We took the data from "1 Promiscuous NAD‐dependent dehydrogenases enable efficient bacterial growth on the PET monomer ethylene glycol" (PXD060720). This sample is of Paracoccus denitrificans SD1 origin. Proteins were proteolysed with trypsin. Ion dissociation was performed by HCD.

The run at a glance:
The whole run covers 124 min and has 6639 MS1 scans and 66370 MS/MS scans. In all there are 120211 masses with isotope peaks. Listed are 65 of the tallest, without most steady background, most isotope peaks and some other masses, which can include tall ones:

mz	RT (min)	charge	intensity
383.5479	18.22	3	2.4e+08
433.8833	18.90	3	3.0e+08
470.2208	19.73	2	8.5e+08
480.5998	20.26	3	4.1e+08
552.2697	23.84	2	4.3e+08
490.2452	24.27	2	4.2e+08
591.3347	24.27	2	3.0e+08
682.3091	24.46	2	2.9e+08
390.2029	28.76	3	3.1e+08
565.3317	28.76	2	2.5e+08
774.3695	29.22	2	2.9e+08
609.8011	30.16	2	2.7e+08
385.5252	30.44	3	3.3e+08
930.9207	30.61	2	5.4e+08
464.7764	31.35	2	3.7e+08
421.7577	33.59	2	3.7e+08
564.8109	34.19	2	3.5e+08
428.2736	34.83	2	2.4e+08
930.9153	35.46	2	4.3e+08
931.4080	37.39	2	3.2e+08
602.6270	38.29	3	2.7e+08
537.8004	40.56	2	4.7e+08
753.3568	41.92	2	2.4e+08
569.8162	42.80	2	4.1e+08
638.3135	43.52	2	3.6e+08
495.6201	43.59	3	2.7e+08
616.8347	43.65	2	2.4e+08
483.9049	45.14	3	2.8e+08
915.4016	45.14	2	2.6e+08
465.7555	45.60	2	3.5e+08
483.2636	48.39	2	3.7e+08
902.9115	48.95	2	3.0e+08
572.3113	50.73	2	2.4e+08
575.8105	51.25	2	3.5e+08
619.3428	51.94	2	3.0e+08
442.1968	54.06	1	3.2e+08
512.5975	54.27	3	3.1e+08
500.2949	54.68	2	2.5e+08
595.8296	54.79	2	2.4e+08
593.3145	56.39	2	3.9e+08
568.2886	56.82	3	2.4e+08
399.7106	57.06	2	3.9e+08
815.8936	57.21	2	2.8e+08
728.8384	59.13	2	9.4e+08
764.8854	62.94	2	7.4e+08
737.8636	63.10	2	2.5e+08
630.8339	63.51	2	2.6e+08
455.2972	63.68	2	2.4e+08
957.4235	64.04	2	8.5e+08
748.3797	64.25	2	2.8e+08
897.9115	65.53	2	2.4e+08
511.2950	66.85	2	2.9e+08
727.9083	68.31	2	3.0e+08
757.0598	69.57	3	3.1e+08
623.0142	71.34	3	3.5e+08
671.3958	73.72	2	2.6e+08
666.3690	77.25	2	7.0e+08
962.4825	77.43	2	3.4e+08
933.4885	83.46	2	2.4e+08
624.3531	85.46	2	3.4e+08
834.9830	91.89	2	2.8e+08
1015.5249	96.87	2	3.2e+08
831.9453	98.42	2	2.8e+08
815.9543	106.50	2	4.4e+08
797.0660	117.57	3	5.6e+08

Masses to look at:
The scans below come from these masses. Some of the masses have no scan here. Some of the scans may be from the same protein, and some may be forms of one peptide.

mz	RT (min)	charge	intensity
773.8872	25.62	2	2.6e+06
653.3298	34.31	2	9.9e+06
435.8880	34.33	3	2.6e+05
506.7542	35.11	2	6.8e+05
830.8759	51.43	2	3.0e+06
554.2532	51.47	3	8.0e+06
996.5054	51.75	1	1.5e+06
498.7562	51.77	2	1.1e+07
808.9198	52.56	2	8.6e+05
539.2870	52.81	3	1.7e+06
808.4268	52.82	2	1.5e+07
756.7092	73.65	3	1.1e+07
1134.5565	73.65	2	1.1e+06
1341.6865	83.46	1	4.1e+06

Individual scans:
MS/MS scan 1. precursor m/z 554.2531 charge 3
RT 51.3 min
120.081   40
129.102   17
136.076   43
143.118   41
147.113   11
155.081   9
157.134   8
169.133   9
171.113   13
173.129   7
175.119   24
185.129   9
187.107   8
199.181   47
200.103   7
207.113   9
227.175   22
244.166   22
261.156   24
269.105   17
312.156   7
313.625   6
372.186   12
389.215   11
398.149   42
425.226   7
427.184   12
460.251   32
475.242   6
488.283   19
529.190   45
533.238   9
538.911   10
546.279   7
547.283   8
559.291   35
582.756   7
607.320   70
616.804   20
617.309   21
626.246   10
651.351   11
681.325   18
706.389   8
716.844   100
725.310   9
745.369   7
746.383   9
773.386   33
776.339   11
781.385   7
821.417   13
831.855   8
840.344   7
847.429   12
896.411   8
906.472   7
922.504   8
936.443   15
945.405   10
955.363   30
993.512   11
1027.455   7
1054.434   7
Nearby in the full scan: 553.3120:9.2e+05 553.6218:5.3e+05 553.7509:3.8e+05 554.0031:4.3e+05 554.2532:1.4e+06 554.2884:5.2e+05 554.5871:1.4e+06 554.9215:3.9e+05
Match: MHEMPVDDVFAQGGK (99%)
Source protein: Amino acid/amide ABC transporter substrate-binding protein, HAAT family (Pden_1717, A1B2S0)
Fragment ions:
- y1+, 147.113
- y3+, 261.156
- y4+, 389.215
- y5+, 460.251
- y6+, 607.320
- y7+, 706.389
- y8+, 821.417
- y9+, 936.443
- b2+, 269.105
- b3+, 398.149
- b4+, 529.190
- b5+, 626.246
- b5++, 313.625
- b6+, 725.310
- b7+, 840.344
- b8+, 955.363
- b9+, 1054.434
- y1-H2O+, 129.102
- y2-NH3+, 187.107
- y4-NH3+, 372.186
- int. PVD, 312.156
- int. PVDD, 427.184
- Imm-F, 120.081
Probable second peptide in the scan: GIQAYQGAMQHMDSFEDRK [z=4] - b2+ 171.113, y4+ 547.283, y6+ 781.385, y7+ 896.411, y8+ 1027.455

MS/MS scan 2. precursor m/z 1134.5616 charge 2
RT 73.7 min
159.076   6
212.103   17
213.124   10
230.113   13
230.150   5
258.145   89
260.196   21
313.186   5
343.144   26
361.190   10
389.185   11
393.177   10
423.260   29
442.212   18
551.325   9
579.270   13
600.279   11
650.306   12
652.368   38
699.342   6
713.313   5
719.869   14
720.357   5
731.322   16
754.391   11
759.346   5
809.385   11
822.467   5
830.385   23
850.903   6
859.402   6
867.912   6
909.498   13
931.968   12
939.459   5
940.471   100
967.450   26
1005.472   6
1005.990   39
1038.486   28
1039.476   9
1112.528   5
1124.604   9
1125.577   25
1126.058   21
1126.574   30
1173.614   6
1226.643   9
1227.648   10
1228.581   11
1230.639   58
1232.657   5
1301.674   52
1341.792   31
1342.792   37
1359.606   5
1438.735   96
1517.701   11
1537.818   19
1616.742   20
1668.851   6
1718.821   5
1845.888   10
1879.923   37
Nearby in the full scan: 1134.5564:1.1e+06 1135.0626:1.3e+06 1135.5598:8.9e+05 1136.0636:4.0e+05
Match: TGVMPNMVHAGTYSAVTQYLK (99%)
Source protein: Amino acid/amide ABC transporter substrate-binding protein, HAAT family (Pden_1717, A1B2S0)
Fragment ions:
- y2+, 260.196
- y3+, 423.260
- y4+, 551.325
- y5+, 652.368
- y7+, 822.467
- y8+, 909.498
- y10+, 1173.614
- y11+, 1230.639
- y12+, 1301.674
- y13+, 1438.735
- y13++, 719.869
- y14+, 1537.818
- y15+, 1668.851
- y17+, 1879.923
- y17++, 940.471
- y18++, 1005.990
- b2+, 159.076
- b3+, 258.145
- b4+, 389.185
- b6+, 600.279
- b7+, 731.322
- b8+, 830.385
- b9+, 967.450
- b10+, 1038.486
- b13+, 1359.606
- b15+, 1517.701
- b15++, 759.346
- b16+, 1616.742
- b17++, 859.402
- b18+, 1845.888
- y17-NH3++, 931.968
- b7-H2O+, 713.313
- b17-NH3++, 850.903
- a3+, 230.150
- a4+, 361.190
- a9+, 939.459
- parent-NH3++, 1126.058
- int. PN, 212.103
- int. TQ, 230.113
- int. MPN, 343.144
- int. TQY, 393.177
- int. VMPN, 442.212
- int. PNMVH, 579.270
- int. PNMVHA, 650.306

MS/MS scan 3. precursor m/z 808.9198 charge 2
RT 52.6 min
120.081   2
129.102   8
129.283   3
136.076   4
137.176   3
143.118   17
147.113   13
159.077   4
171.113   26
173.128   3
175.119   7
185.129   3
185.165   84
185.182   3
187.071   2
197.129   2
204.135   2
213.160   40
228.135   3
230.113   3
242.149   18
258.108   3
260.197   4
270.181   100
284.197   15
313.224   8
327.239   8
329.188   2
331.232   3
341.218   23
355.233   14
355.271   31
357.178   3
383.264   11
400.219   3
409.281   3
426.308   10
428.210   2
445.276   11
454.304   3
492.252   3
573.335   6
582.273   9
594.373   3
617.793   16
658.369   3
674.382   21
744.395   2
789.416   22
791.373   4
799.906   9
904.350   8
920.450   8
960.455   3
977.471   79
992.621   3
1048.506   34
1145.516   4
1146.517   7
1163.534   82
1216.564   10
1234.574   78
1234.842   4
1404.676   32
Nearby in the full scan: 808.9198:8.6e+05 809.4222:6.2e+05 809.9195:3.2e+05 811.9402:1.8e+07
Match: VIGLAN[Deamidated]AGMDTQNAIK (99%)
Source protein: Amino acid/amide ABC transporter substrate-binding protein, HAAT family (Pden_1717, A1B2S0)
Fragment ions:
- y1+, 147.113
- y2+, 260.197
- y3+, 331.232
- y4+, 445.276
- y5+, 573.335
- y6+, 674.382
- y7+, 789.416
- y8+, 920.450
- y9+, 977.471
- y10+, 1048.506
- y11+, 1163.534
- y11++, 582.273
- y12+, 1234.574
- y12++, 617.793
- y14+, 1404.676
- b2+, 213.160
- b3+, 270.181
- b4+, 383.264
- b5+, 454.304
- y1-H2O+, 129.102
- y3-H2O+, 313.224
- y11-H2O+, 1145.516
- y11-NH3+, 1146.517
- y12-H2O+, 1216.564
- a2+, 185.165
- a4+, 355.271
- a5+, 426.308
- parent-H2O++, 799.906
- int. IG-CO, 143.118
- int. AN[Deamidated]-CO, 159.077
- int. IG, 171.113
- int. LA, 185.129
- int. AN[Deamidated], 187.071
- int. TQ, 230.113
- int. GLA, 242.149
- int. AN[Deamidated]A, 258.108
- int. IGL, 284.197
- int. IGLA, 355.233
- int. GLAN[Deamidated], 357.178

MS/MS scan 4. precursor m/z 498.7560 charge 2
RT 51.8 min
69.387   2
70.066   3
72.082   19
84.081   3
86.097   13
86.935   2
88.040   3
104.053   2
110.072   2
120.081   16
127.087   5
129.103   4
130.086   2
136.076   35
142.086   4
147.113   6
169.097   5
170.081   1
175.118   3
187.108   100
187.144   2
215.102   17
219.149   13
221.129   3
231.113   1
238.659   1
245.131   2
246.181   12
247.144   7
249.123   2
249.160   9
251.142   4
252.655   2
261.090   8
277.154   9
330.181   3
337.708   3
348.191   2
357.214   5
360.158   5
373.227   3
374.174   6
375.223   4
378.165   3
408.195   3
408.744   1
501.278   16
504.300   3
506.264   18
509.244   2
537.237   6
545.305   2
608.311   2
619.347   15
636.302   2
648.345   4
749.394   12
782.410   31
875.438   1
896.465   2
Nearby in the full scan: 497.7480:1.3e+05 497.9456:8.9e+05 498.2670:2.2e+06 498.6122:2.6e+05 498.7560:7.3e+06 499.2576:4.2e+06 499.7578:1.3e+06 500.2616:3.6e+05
Match: DVYLMEVK (99%)
Source protein: Amino acid/amide ABC transporter substrate-binding protein, HAAT family (Pden_1717, A1B2S0)
Fragment ions:
- y1+, 147.113
- y2+, 246.181
- y3+, 375.223
- y4+, 506.264
- y5+, 619.347
- y6+, 782.410
- b2+, 215.102
- b3+, 378.165
- y1-H2O+, 129.103
- y1-NH3+, 130.086
- y3-H2O+, 357.214
- b3-H2O+, 360.158
- a1+, 88.040
- a2+, 187.108
- int. LM, 245.131
- int. YL-CO, 249.160
- int. ME, 261.090
- int. YL, 277.154
- int. LME, 374.174
- int. YLM, 408.195
- int. YLME, 537.237
- Imm-V, 72.082
- Imm-K-NH3, 84.081
- Imm-L/I, 86.097
- Imm-M, 104.053
- Imm-Y, 136.076

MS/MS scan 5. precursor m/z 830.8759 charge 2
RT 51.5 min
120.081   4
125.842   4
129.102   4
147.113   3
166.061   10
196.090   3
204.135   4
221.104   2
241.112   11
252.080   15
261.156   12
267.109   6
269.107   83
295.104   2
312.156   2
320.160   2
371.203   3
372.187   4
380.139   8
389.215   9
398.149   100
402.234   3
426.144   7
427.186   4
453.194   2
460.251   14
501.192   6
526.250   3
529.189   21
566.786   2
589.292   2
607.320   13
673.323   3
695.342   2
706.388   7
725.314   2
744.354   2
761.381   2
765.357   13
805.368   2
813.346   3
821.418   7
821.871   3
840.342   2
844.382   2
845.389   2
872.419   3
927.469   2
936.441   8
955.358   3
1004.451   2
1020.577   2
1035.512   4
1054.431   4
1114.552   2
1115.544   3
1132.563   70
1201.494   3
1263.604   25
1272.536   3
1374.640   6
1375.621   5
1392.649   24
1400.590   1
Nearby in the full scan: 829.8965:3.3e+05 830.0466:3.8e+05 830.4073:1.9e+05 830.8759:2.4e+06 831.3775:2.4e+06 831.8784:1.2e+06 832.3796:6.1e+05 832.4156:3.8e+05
Same neutral mass as scan 1, in a different charge state and at about the same time. Shared peaks include that scan's y1+, y3+, y4+, y5+, y6+, y7+, y8+ and y9+.
Match: MHEMPVDDVFAQGGK (99%)
Source protein: Amino acid/amide ABC transporter substrate-binding protein, HAAT family (Pden_1717, A1B2S0)
Fragment ions:
- y1+, 147.113
- y2+, 204.135
- y3+, 261.156
- y4+, 389.215
- y5+, 460.251
- y6+, 607.320
- y7+, 706.388
- y8+, 821.418
- y9+, 936.441
- y10+, 1035.512
- y11+, 1132.563
- y11++, 566.786
- y12+, 1263.604
- y13+, 1392.649
- y14++, 765.357
- b2+, 269.107
- b3+, 398.149
- b4+, 529.189
- b6+, 725.314
- b7+, 840.342
- b8+, 955.358
- b9+, 1054.431
- b10+, 1201.494
- b11+, 1272.536
- b12+, 1400.590
- y1-H2O+, 129.102
- y4-H2O+, 371.203
- y4-NH3+, 372.187
- y11-H2O+, 1114.552
- y11-NH3+, 1115.544
- y13-H2O+, 1374.640
- y13-NH3+, 1375.621
- b3-H2O+, 380.139
- a2+, 241.112
- a4+, 501.192
- parent-H2O++, 821.871
- int. HE, 267.109
- int. PVD, 312.156
- int. PVDDV, 526.250
- int. PVDDVF, 673.323
- Imm-F, 120.081

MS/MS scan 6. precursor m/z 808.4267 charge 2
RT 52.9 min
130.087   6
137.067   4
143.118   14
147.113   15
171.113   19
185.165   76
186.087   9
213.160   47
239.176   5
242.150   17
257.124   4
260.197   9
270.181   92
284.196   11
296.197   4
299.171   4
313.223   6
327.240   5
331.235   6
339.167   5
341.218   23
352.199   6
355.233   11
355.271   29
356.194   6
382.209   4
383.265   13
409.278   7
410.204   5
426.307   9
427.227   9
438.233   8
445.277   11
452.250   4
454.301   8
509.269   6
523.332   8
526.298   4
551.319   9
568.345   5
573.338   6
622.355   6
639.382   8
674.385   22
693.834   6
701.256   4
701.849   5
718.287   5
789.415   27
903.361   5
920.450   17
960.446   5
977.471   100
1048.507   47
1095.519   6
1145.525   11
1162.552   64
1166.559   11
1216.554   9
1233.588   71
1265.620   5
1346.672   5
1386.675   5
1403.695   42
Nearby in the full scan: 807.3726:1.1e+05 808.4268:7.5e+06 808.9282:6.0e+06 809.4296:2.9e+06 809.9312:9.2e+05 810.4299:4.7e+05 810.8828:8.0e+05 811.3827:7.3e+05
Against scan 3, the neutral mass is about 0.99 Da lighter. Shared peaks include that scan's y3+, y4+, y5+, y6+, y7+, y8+, y9+ and y10+. Moved by the same mass: scan 3's y11+ to 1162.552, y12+ to 1233.588, y14+ to 1403.695.
Match: VIGLANAGMDTQNAIK (99%)
Source protein: Amino acid/amide ABC transporter substrate-binding protein, HAAT family (Pden_1717, A1B2S0)
Fragment ions:
- y1+, 147.113
- y2+, 260.197
- y3+, 331.235
- y4+, 445.277
- y5+, 573.338
- y6+, 674.385
- y7+, 789.415
- y8+, 920.450
- y9+, 977.471
- y10+, 1048.507
- y11+, 1162.552
- y12+, 1233.588
- y13+, 1346.672
- y14+, 1403.695
- b2+, 213.160
- b3+, 270.181
- b4+, 383.265
- b5+, 454.301
- b6+, 568.345
- b7+, 639.382
- y1-NH3+, 130.087
- y3-H2O+, 313.223
- y9-NH3+, 960.446
- y11-NH3+, 1145.525
- y12-NH3+, 1216.554
- y14-NH3+, 1386.675
- y14-NH3++, 693.834
- b6-NH3+, 551.319
- b7-NH3+, 622.355
- a2+, 185.165
- a4+, 355.271
- a5+, 426.307
- int. IG-CO, 143.118
- int. IG, 171.113
- int. AN, 186.087
- int. GLA, 242.150
- int. ANA, 257.124
- int. IGL, 284.196
- int. LAN, 299.171
- int. IGLA, 355.233
- int. GLAN, 356.194
- int. QNAI, 427.227

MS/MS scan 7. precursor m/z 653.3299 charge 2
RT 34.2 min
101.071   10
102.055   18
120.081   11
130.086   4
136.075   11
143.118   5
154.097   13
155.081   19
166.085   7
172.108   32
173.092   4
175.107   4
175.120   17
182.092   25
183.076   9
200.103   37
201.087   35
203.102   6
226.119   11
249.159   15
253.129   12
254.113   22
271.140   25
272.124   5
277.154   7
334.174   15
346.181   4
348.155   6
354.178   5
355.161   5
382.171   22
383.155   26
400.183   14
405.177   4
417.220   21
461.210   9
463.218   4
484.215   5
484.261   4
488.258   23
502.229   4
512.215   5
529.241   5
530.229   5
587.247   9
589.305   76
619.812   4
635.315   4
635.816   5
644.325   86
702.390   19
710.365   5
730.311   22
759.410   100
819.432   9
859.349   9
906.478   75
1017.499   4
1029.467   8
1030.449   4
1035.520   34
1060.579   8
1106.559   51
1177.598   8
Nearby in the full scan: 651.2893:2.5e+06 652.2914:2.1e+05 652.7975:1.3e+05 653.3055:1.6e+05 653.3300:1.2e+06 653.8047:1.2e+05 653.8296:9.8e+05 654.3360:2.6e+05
Match: QAAEFGITAGGQR (99%)
Source protein: Amino acid/amide ABC transporter substrate-binding protein, HAAT family (Pden_1717, A1B2S0)
Fragment ions:
- y1+, 175.120
- y4+, 417.220
- y5+, 488.258
- y6+, 589.305
- y7+, 702.390
- y8+, 759.410
- y9+, 906.478
- y10+, 1035.520
- y11+, 1106.559
- y12+, 1177.598
- b2+, 200.103
- b3+, 271.140
- b4+, 400.183
- b2-H2O+, 182.092
- b2-NH3+, 183.076
- b3-H2O+, 253.129
- b3-NH3+, 254.113
- b4-H2O+, 382.171
- b4-NH3+, 383.155
- b5-H2O+, 529.241
- b5-NH3+, 530.229
- b6-NH3+, 587.247
- a1+, 101.071
- a2+, 172.108
- parent-H2O++, 644.325
- int. TA-H2O, 155.081
- int. TA, 173.092
- int. AE, 201.087
- int. AAE, 272.124
- int. AEF, 348.155
- int. AEFG, 405.177
- Imm-E, 102.055
- Imm-F, 120.081

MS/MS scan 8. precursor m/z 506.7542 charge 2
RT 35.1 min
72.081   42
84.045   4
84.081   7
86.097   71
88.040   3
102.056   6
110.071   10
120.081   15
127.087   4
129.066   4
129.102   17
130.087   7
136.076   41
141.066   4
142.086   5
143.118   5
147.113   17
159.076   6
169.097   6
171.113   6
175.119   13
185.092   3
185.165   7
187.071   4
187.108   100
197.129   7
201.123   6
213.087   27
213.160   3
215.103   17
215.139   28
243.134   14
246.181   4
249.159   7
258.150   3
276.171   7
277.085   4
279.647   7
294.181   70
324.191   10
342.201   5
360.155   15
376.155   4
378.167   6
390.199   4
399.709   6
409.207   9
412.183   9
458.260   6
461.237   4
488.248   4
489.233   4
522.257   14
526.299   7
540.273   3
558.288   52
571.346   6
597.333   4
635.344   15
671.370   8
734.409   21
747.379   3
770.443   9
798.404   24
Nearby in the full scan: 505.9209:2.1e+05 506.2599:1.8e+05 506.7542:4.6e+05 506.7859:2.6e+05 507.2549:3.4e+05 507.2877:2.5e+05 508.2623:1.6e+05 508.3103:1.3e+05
Relative to scan 4, the neutral mass is about 16.00 Da heavier. Shared peaks include that scan's b2+, b3+, y1+ and y2+. Moved by the same mass: that scan's y4+ to 522.257, y5+ to 635.344, y6+ to 798.404.
Match: DVYLM[Oxidation]EVK (99%)
Source protein: Amino acid/amide ABC transporter substrate-binding protein, HAAT family (Pden_1717, A1B2S0)
Fragment ions:
- y1+, 147.113
- y2+, 246.181
- y4+, 522.257
- y5+, 635.344
- y6+, 798.404
- y6++, 399.709
- b2+, 215.103
- b3+, 378.167
- y1-H2O+, 129.102
- y1-NH3+, 130.087
- y4-CH4SO+, 458.260
- y5-CH4SO+, 571.346
- y6-CH4SO+, 734.409
- b3-H2O+, 360.155
- a1+, 88.040
- a2+, 187.108
- int. M[Oxidation]E, 277.085
- int. M[Oxidation]EV, 376.155
- Imm-V, 72.081
- Imm-E-H2O, 84.045
- Imm-K-NH3, 84.081
- Imm-L/I, 86.097
- Imm-E, 102.056
- Imm-Y, 136.076
Probable second peptide in the scan: EIVIPAGADK [z=2] - b2+ 243.134, b3+ 342.201, y4+ 390.199, y5+ 461.237, y6+ 558.288, y7+ 671.370, y8+ 770.443

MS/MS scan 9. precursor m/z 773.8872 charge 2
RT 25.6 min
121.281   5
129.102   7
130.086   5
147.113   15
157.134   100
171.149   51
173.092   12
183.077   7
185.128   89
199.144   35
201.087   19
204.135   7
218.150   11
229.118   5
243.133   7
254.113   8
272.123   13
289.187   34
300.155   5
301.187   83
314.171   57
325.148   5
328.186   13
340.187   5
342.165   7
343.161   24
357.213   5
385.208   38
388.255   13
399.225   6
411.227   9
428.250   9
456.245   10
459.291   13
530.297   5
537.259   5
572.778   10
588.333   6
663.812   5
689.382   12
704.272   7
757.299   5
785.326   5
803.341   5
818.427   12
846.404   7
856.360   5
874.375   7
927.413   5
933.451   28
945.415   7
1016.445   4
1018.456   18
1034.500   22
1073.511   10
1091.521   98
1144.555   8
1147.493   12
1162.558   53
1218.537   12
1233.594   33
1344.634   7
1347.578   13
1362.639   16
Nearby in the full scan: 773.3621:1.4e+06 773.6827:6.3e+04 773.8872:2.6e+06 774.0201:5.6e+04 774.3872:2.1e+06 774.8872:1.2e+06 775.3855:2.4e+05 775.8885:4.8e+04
Match: AIEAAGTDETEAVAAK (90%)
Source protein: Amino acid/amide ABC transporter substrate-binding protein, HAAT family (Pden_1717, A1B2S0)
Fragment ions:
- y1+, 147.113
- y2+, 218.150
- y3+, 289.187
- y4+, 388.255
- y5+, 459.291
- y6+, 588.333
- y7+, 689.382
- y8+, 818.427
- y9+, 933.451
- y10+, 1034.500
- y11+, 1091.521
- y12+, 1162.558
- y13+, 1233.594
- y14+, 1362.639
- b2+, 185.128
- b3+, 314.171
- b4+, 385.208
- b5+, 456.245
- y1-H2O+, 129.102
- y1-NH3+, 130.086
- y11-H2O+, 1073.511
- y11-H2O++, 537.259
- y12-H2O+, 1144.555
- y12-H2O++, 572.778
- y14-H2O+, 1344.634
- a2+, 157.134
- a4+, 357.213
- a5+, 428.250
- int. EA-CO, 173.092
- int. EA-H2O, 183.077
- int. EA, 201.087
- int. IE, 243.133
- int. EAA-H2O, 254.113
- int. EAA, 272.123
- int. EAV, 300.155

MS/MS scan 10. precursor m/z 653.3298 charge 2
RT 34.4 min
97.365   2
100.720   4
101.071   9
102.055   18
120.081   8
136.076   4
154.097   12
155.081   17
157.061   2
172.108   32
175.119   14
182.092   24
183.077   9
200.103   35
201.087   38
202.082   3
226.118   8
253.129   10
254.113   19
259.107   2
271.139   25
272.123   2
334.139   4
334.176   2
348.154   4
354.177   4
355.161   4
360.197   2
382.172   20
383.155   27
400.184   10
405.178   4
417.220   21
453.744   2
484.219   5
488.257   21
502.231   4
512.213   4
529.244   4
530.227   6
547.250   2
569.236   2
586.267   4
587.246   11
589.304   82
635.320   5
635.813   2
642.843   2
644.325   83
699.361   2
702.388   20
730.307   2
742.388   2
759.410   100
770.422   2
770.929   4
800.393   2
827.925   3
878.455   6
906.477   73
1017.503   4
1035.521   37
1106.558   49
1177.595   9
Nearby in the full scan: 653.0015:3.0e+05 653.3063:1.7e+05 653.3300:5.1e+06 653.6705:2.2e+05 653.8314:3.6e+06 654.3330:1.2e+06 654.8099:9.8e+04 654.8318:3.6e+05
The same precursor as scan 7 and at about the same time. Recurring here: that scan's y5+, y6+, y7+, y8+, y9+, y10+, y11+ and y12+.
Match: QAAEFGITAGGQR (99%)
Source protein: Amino acid/amide ABC transporter substrate-binding protein, HAAT family (Pden_1717, A1B2S0)
Fragment ions:
- y1+, 175.119
- y3+, 360.197
- y4+, 417.220
- y5+, 488.257
- y6+, 589.304
- y7+, 702.388
- y8+, 759.410
- y9+, 906.477
- y9++, 453.744
- y10+, 1035.521
- y11+, 1106.558
- y12+, 1177.595
- b2+, 200.103
- b3+, 271.139
- b4+, 400.184
- b5+, 547.250
- y8-NH3+, 742.388
- y10-H2O+, 1017.503
- b2-H2O+, 182.092
- b2-NH3+, 183.077
- b3-H2O+, 253.129
- b3-NH3+, 254.113
- b4-H2O+, 382.172
- b4-NH3+, 383.155
- b5-H2O+, 529.244
- b5-NH3+, 530.227
- b6-H2O+, 586.267
- b6-NH3+, 587.246
- b8-H2O+, 800.393
- a1+, 101.071
- a2+, 172.108
- parent-H2O++, 644.325
- int. AE, 201.087
- int. AAE, 272.123
- int. EFG, 334.139
- int. AEF, 348.154
- int. AEFG, 405.178
- Imm-E, 102.055
- Imm-F, 120.081

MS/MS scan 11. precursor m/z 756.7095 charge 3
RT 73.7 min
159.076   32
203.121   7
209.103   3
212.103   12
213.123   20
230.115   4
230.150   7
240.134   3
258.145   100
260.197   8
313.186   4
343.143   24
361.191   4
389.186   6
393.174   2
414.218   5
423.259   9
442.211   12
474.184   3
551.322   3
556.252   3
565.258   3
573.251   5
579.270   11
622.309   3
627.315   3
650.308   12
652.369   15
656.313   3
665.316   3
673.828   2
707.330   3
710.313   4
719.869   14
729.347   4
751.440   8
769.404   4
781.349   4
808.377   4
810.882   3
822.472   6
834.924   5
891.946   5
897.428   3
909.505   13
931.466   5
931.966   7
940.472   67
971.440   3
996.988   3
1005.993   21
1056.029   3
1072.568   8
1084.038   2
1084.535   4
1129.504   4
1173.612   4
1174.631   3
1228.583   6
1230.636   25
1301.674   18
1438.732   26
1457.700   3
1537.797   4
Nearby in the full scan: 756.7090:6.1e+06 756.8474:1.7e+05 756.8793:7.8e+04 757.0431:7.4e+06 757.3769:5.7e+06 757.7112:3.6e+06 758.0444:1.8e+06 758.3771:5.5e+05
The same neutral mass as scan 2, in a different charge state and at about the same time. Shared peaks include that scan's y10+, y11+, y12+, y13+, y13++, y14+, y17++ and y18++.
Match: TGVMPNMVHAGTYSAVTQYLK (99%)
Source protein: Amino acid/amide ABC transporter substrate-binding protein, HAAT family (Pden_1717, A1B2S0)
Fragment ions:
- y2+, 260.197
- y3+, 423.259
- y4+, 551.322
- y5+, 652.369
- y6+, 751.440
- y7+, 822.472
- y8+, 909.505
- y9+, 1072.568
- y10+, 1173.612
- y11+, 1230.636
- y12+, 1301.674
- y13+, 1438.732
- y13++, 719.869
- y14+, 1537.797
- y14++, 769.404
- y15++, 834.924
- y16++, 891.946
- y17++, 940.472
- y18++, 1005.993
- y20++, 1084.038
- b2+, 159.076
- b3+, 258.145
- b4+, 389.186
- y17-H2O++, 931.466
- y17-NH3++, 931.966
- y18-H2O++, 996.988
- b3-H2O+, 240.134
- a3+, 230.150
- a4+, 361.191
- int. HA, 209.103
- int. PN, 212.103
- int. TQ, 230.115
- int. MPN, 343.143
- int. TQY, 393.174
- int. VMPN, 442.211
- int. MPNM, 474.184
- int. PNMVH, 579.270
- int. PNMVHA, 650.308
- y20++ isotope, 1084.535

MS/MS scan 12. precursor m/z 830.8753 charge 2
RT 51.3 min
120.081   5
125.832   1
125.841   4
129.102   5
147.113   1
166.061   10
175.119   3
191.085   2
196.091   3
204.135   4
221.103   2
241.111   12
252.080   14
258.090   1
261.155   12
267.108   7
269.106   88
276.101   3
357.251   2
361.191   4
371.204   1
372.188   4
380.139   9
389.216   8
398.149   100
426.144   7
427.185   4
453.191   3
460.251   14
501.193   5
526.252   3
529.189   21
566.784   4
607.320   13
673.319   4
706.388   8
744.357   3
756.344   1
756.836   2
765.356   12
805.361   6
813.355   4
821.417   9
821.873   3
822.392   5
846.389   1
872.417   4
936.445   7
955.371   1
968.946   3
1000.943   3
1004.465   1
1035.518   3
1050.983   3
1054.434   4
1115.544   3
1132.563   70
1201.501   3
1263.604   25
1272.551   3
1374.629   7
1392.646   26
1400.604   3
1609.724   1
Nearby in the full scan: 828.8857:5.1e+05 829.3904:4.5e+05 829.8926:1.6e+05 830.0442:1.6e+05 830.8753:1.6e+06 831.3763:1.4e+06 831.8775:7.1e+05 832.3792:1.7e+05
Same precursor as scan 5 and at about the same time. The peaks in common include scan 5's y8+, y9+, y10+, y11+, y11++, y12+, y13+ and y14++.
Match: MHEMPVDDVFAQGGK (99%)
Source protein: Amino acid/amide ABC transporter substrate-binding protein, HAAT family (Pden_1717, A1B2S0)
Fragment ions:
- y1+, 147.113
- y2+, 204.135
- y3+, 261.155
- y4+, 389.216
- y5+, 460.251
- y6+, 607.320
- y7+, 706.388
- y8+, 821.417
- y9+, 936.445
- y10+, 1035.518
- y11+, 1132.563
- y11++, 566.784
- y12+, 1263.604
- y13+, 1392.646
- y14++, 765.356
- b2+, 269.106
- b3+, 398.149
- b4+, 529.189
- b8+, 955.371
- b9+, 1054.434
- b10+, 1201.501
- b12+, 1400.604
- y1-H2O+, 129.102
- y4-H2O+, 371.204
- y4-NH3+, 372.188
- y11-NH3+, 1115.544
- y13-H2O+, 1374.629
- y14-H2O++, 756.344
- y14-NH3++, 756.836
- b3-H2O+, 380.139
- a2+, 241.111
- a4+, 501.193
- parent-H2O++, 821.873
- int. HE, 267.108
- int. PVDD, 427.185
- int. PVDDV, 526.252
- int. PVDDVF, 673.319
- Imm-F, 120.081

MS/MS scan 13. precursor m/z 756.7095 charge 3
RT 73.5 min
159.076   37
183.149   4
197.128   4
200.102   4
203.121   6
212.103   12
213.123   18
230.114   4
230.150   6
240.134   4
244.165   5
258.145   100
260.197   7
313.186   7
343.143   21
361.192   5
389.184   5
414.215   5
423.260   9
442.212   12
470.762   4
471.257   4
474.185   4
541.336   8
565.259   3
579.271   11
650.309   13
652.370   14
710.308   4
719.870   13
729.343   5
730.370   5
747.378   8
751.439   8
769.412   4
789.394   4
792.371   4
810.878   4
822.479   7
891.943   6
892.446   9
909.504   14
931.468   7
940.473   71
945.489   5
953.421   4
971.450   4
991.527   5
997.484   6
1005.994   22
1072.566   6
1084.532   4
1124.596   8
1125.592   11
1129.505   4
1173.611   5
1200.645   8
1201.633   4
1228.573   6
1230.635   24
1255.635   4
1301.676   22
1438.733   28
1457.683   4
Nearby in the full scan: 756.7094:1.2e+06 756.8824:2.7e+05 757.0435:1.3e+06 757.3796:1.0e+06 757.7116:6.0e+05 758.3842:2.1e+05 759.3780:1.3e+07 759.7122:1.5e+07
The same precursor as scan 11 and at about the same time. Recurring here: that scan's y11+, y12+, y13+, y13++, y14++, y16++, y17++ and y18++.
Match: TGVMPNMVHAGTYSAVTQYLK (99%)
Source protein: Amino acid/amide ABC transporter substrate-binding protein, HAAT family (Pden_1717, A1B2S0)
Fragment ions:
- y2+, 260.197
- y3+, 423.260
- y5+, 652.370
- y6+, 751.439
- y7+, 822.479
- y8+, 909.504
- y9+, 1072.566
- y10+, 1173.611
- y11+, 1230.635
- y12+, 1301.676
- y13+, 1438.733
- y13++, 719.870
- y14++, 769.412
- y16++, 891.943
- y17++, 940.473
- y18++, 1005.994
- b2+, 159.076
- b3+, 258.145
- b4+, 389.184
- y17-H2O++, 931.468
- y18-NH3++, 997.484
- b3-H2O+, 240.134
- a3+, 230.150
- a4+, 361.192
- int. PN, 212.103
- int. TQ, 230.114
- int. MPN, 343.143
- int. VMPN, 442.212
- int. MPNM, 474.185
- int. PNMVH, 579.271
- int. PNMVHA, 650.309
- y16++ isotope, 892.446

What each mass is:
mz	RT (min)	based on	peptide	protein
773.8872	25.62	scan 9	AIEAAGTDETEAVAAK	Amino acid/amide ABC transporter substrate-binding protein, HAAT family (A1B2S0)
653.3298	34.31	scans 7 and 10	QAAEFGITAGGQR	Amino acid/amide ABC transporter substrate-binding protein, HAAT family (A1B2S0)
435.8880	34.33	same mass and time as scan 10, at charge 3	QAAEFGITAGGQR	Amino acid/amide ABC transporter substrate-binding protein, HAAT family (A1B2S0)
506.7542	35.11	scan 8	DVYLM[Oxidation]EVK	Amino acid/amide ABC transporter substrate-binding protein, HAAT family (A1B2S0)
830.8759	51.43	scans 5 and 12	MHEMPVDDVFAQGGK	Amino acid/amide ABC transporter substrate-binding protein, HAAT family (A1B2S0)
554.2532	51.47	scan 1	MHEMPVDDVFAQGGK	Amino acid/amide ABC transporter substrate-binding protein, HAAT family (A1B2S0)
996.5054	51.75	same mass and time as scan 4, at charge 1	DVYLMEVK	Amino acid/amide ABC transporter substrate-binding protein, HAAT family (A1B2S0)
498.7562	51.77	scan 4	DVYLMEVK	Amino acid/amide ABC transporter substrate-binding protein, HAAT family (A1B2S0)
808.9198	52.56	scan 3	VIGLAN[Deamidated]AGMDTQNAIK	Amino acid/amide ABC transporter substrate-binding protein, HAAT family (A1B2S0)
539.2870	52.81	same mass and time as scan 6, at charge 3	VIGLANAGMDTQNAIK	Amino acid/amide ABC transporter substrate-binding protein, HAAT family (A1B2S0)
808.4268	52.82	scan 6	VIGLANAGMDTQNAIK	Amino acid/amide ABC transporter substrate-binding protein, HAAT family (A1B2S0)
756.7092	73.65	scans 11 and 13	TGVMPNMVHAGTYSAVTQYLK	Amino acid/amide ABC transporter substrate-binding protein, HAAT family (A1B2S0)
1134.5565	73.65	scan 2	TGVMPNMVHAGTYSAVTQYLK	Amino acid/amide ABC transporter substrate-binding protein, HAAT family (A1B2S0)
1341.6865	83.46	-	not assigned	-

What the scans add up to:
- Scans 1, 2, 3, 4, 5, 6, 7, 8, 9, 10, 11, 12 and 13: 6 peptides of Amino acid/amide ABC transporter substrate-binding protein, HAAT family (Pden_1717, A1B2S0). These scans cover residues 220-248, 295-346 and 356-363 of its 399 residues.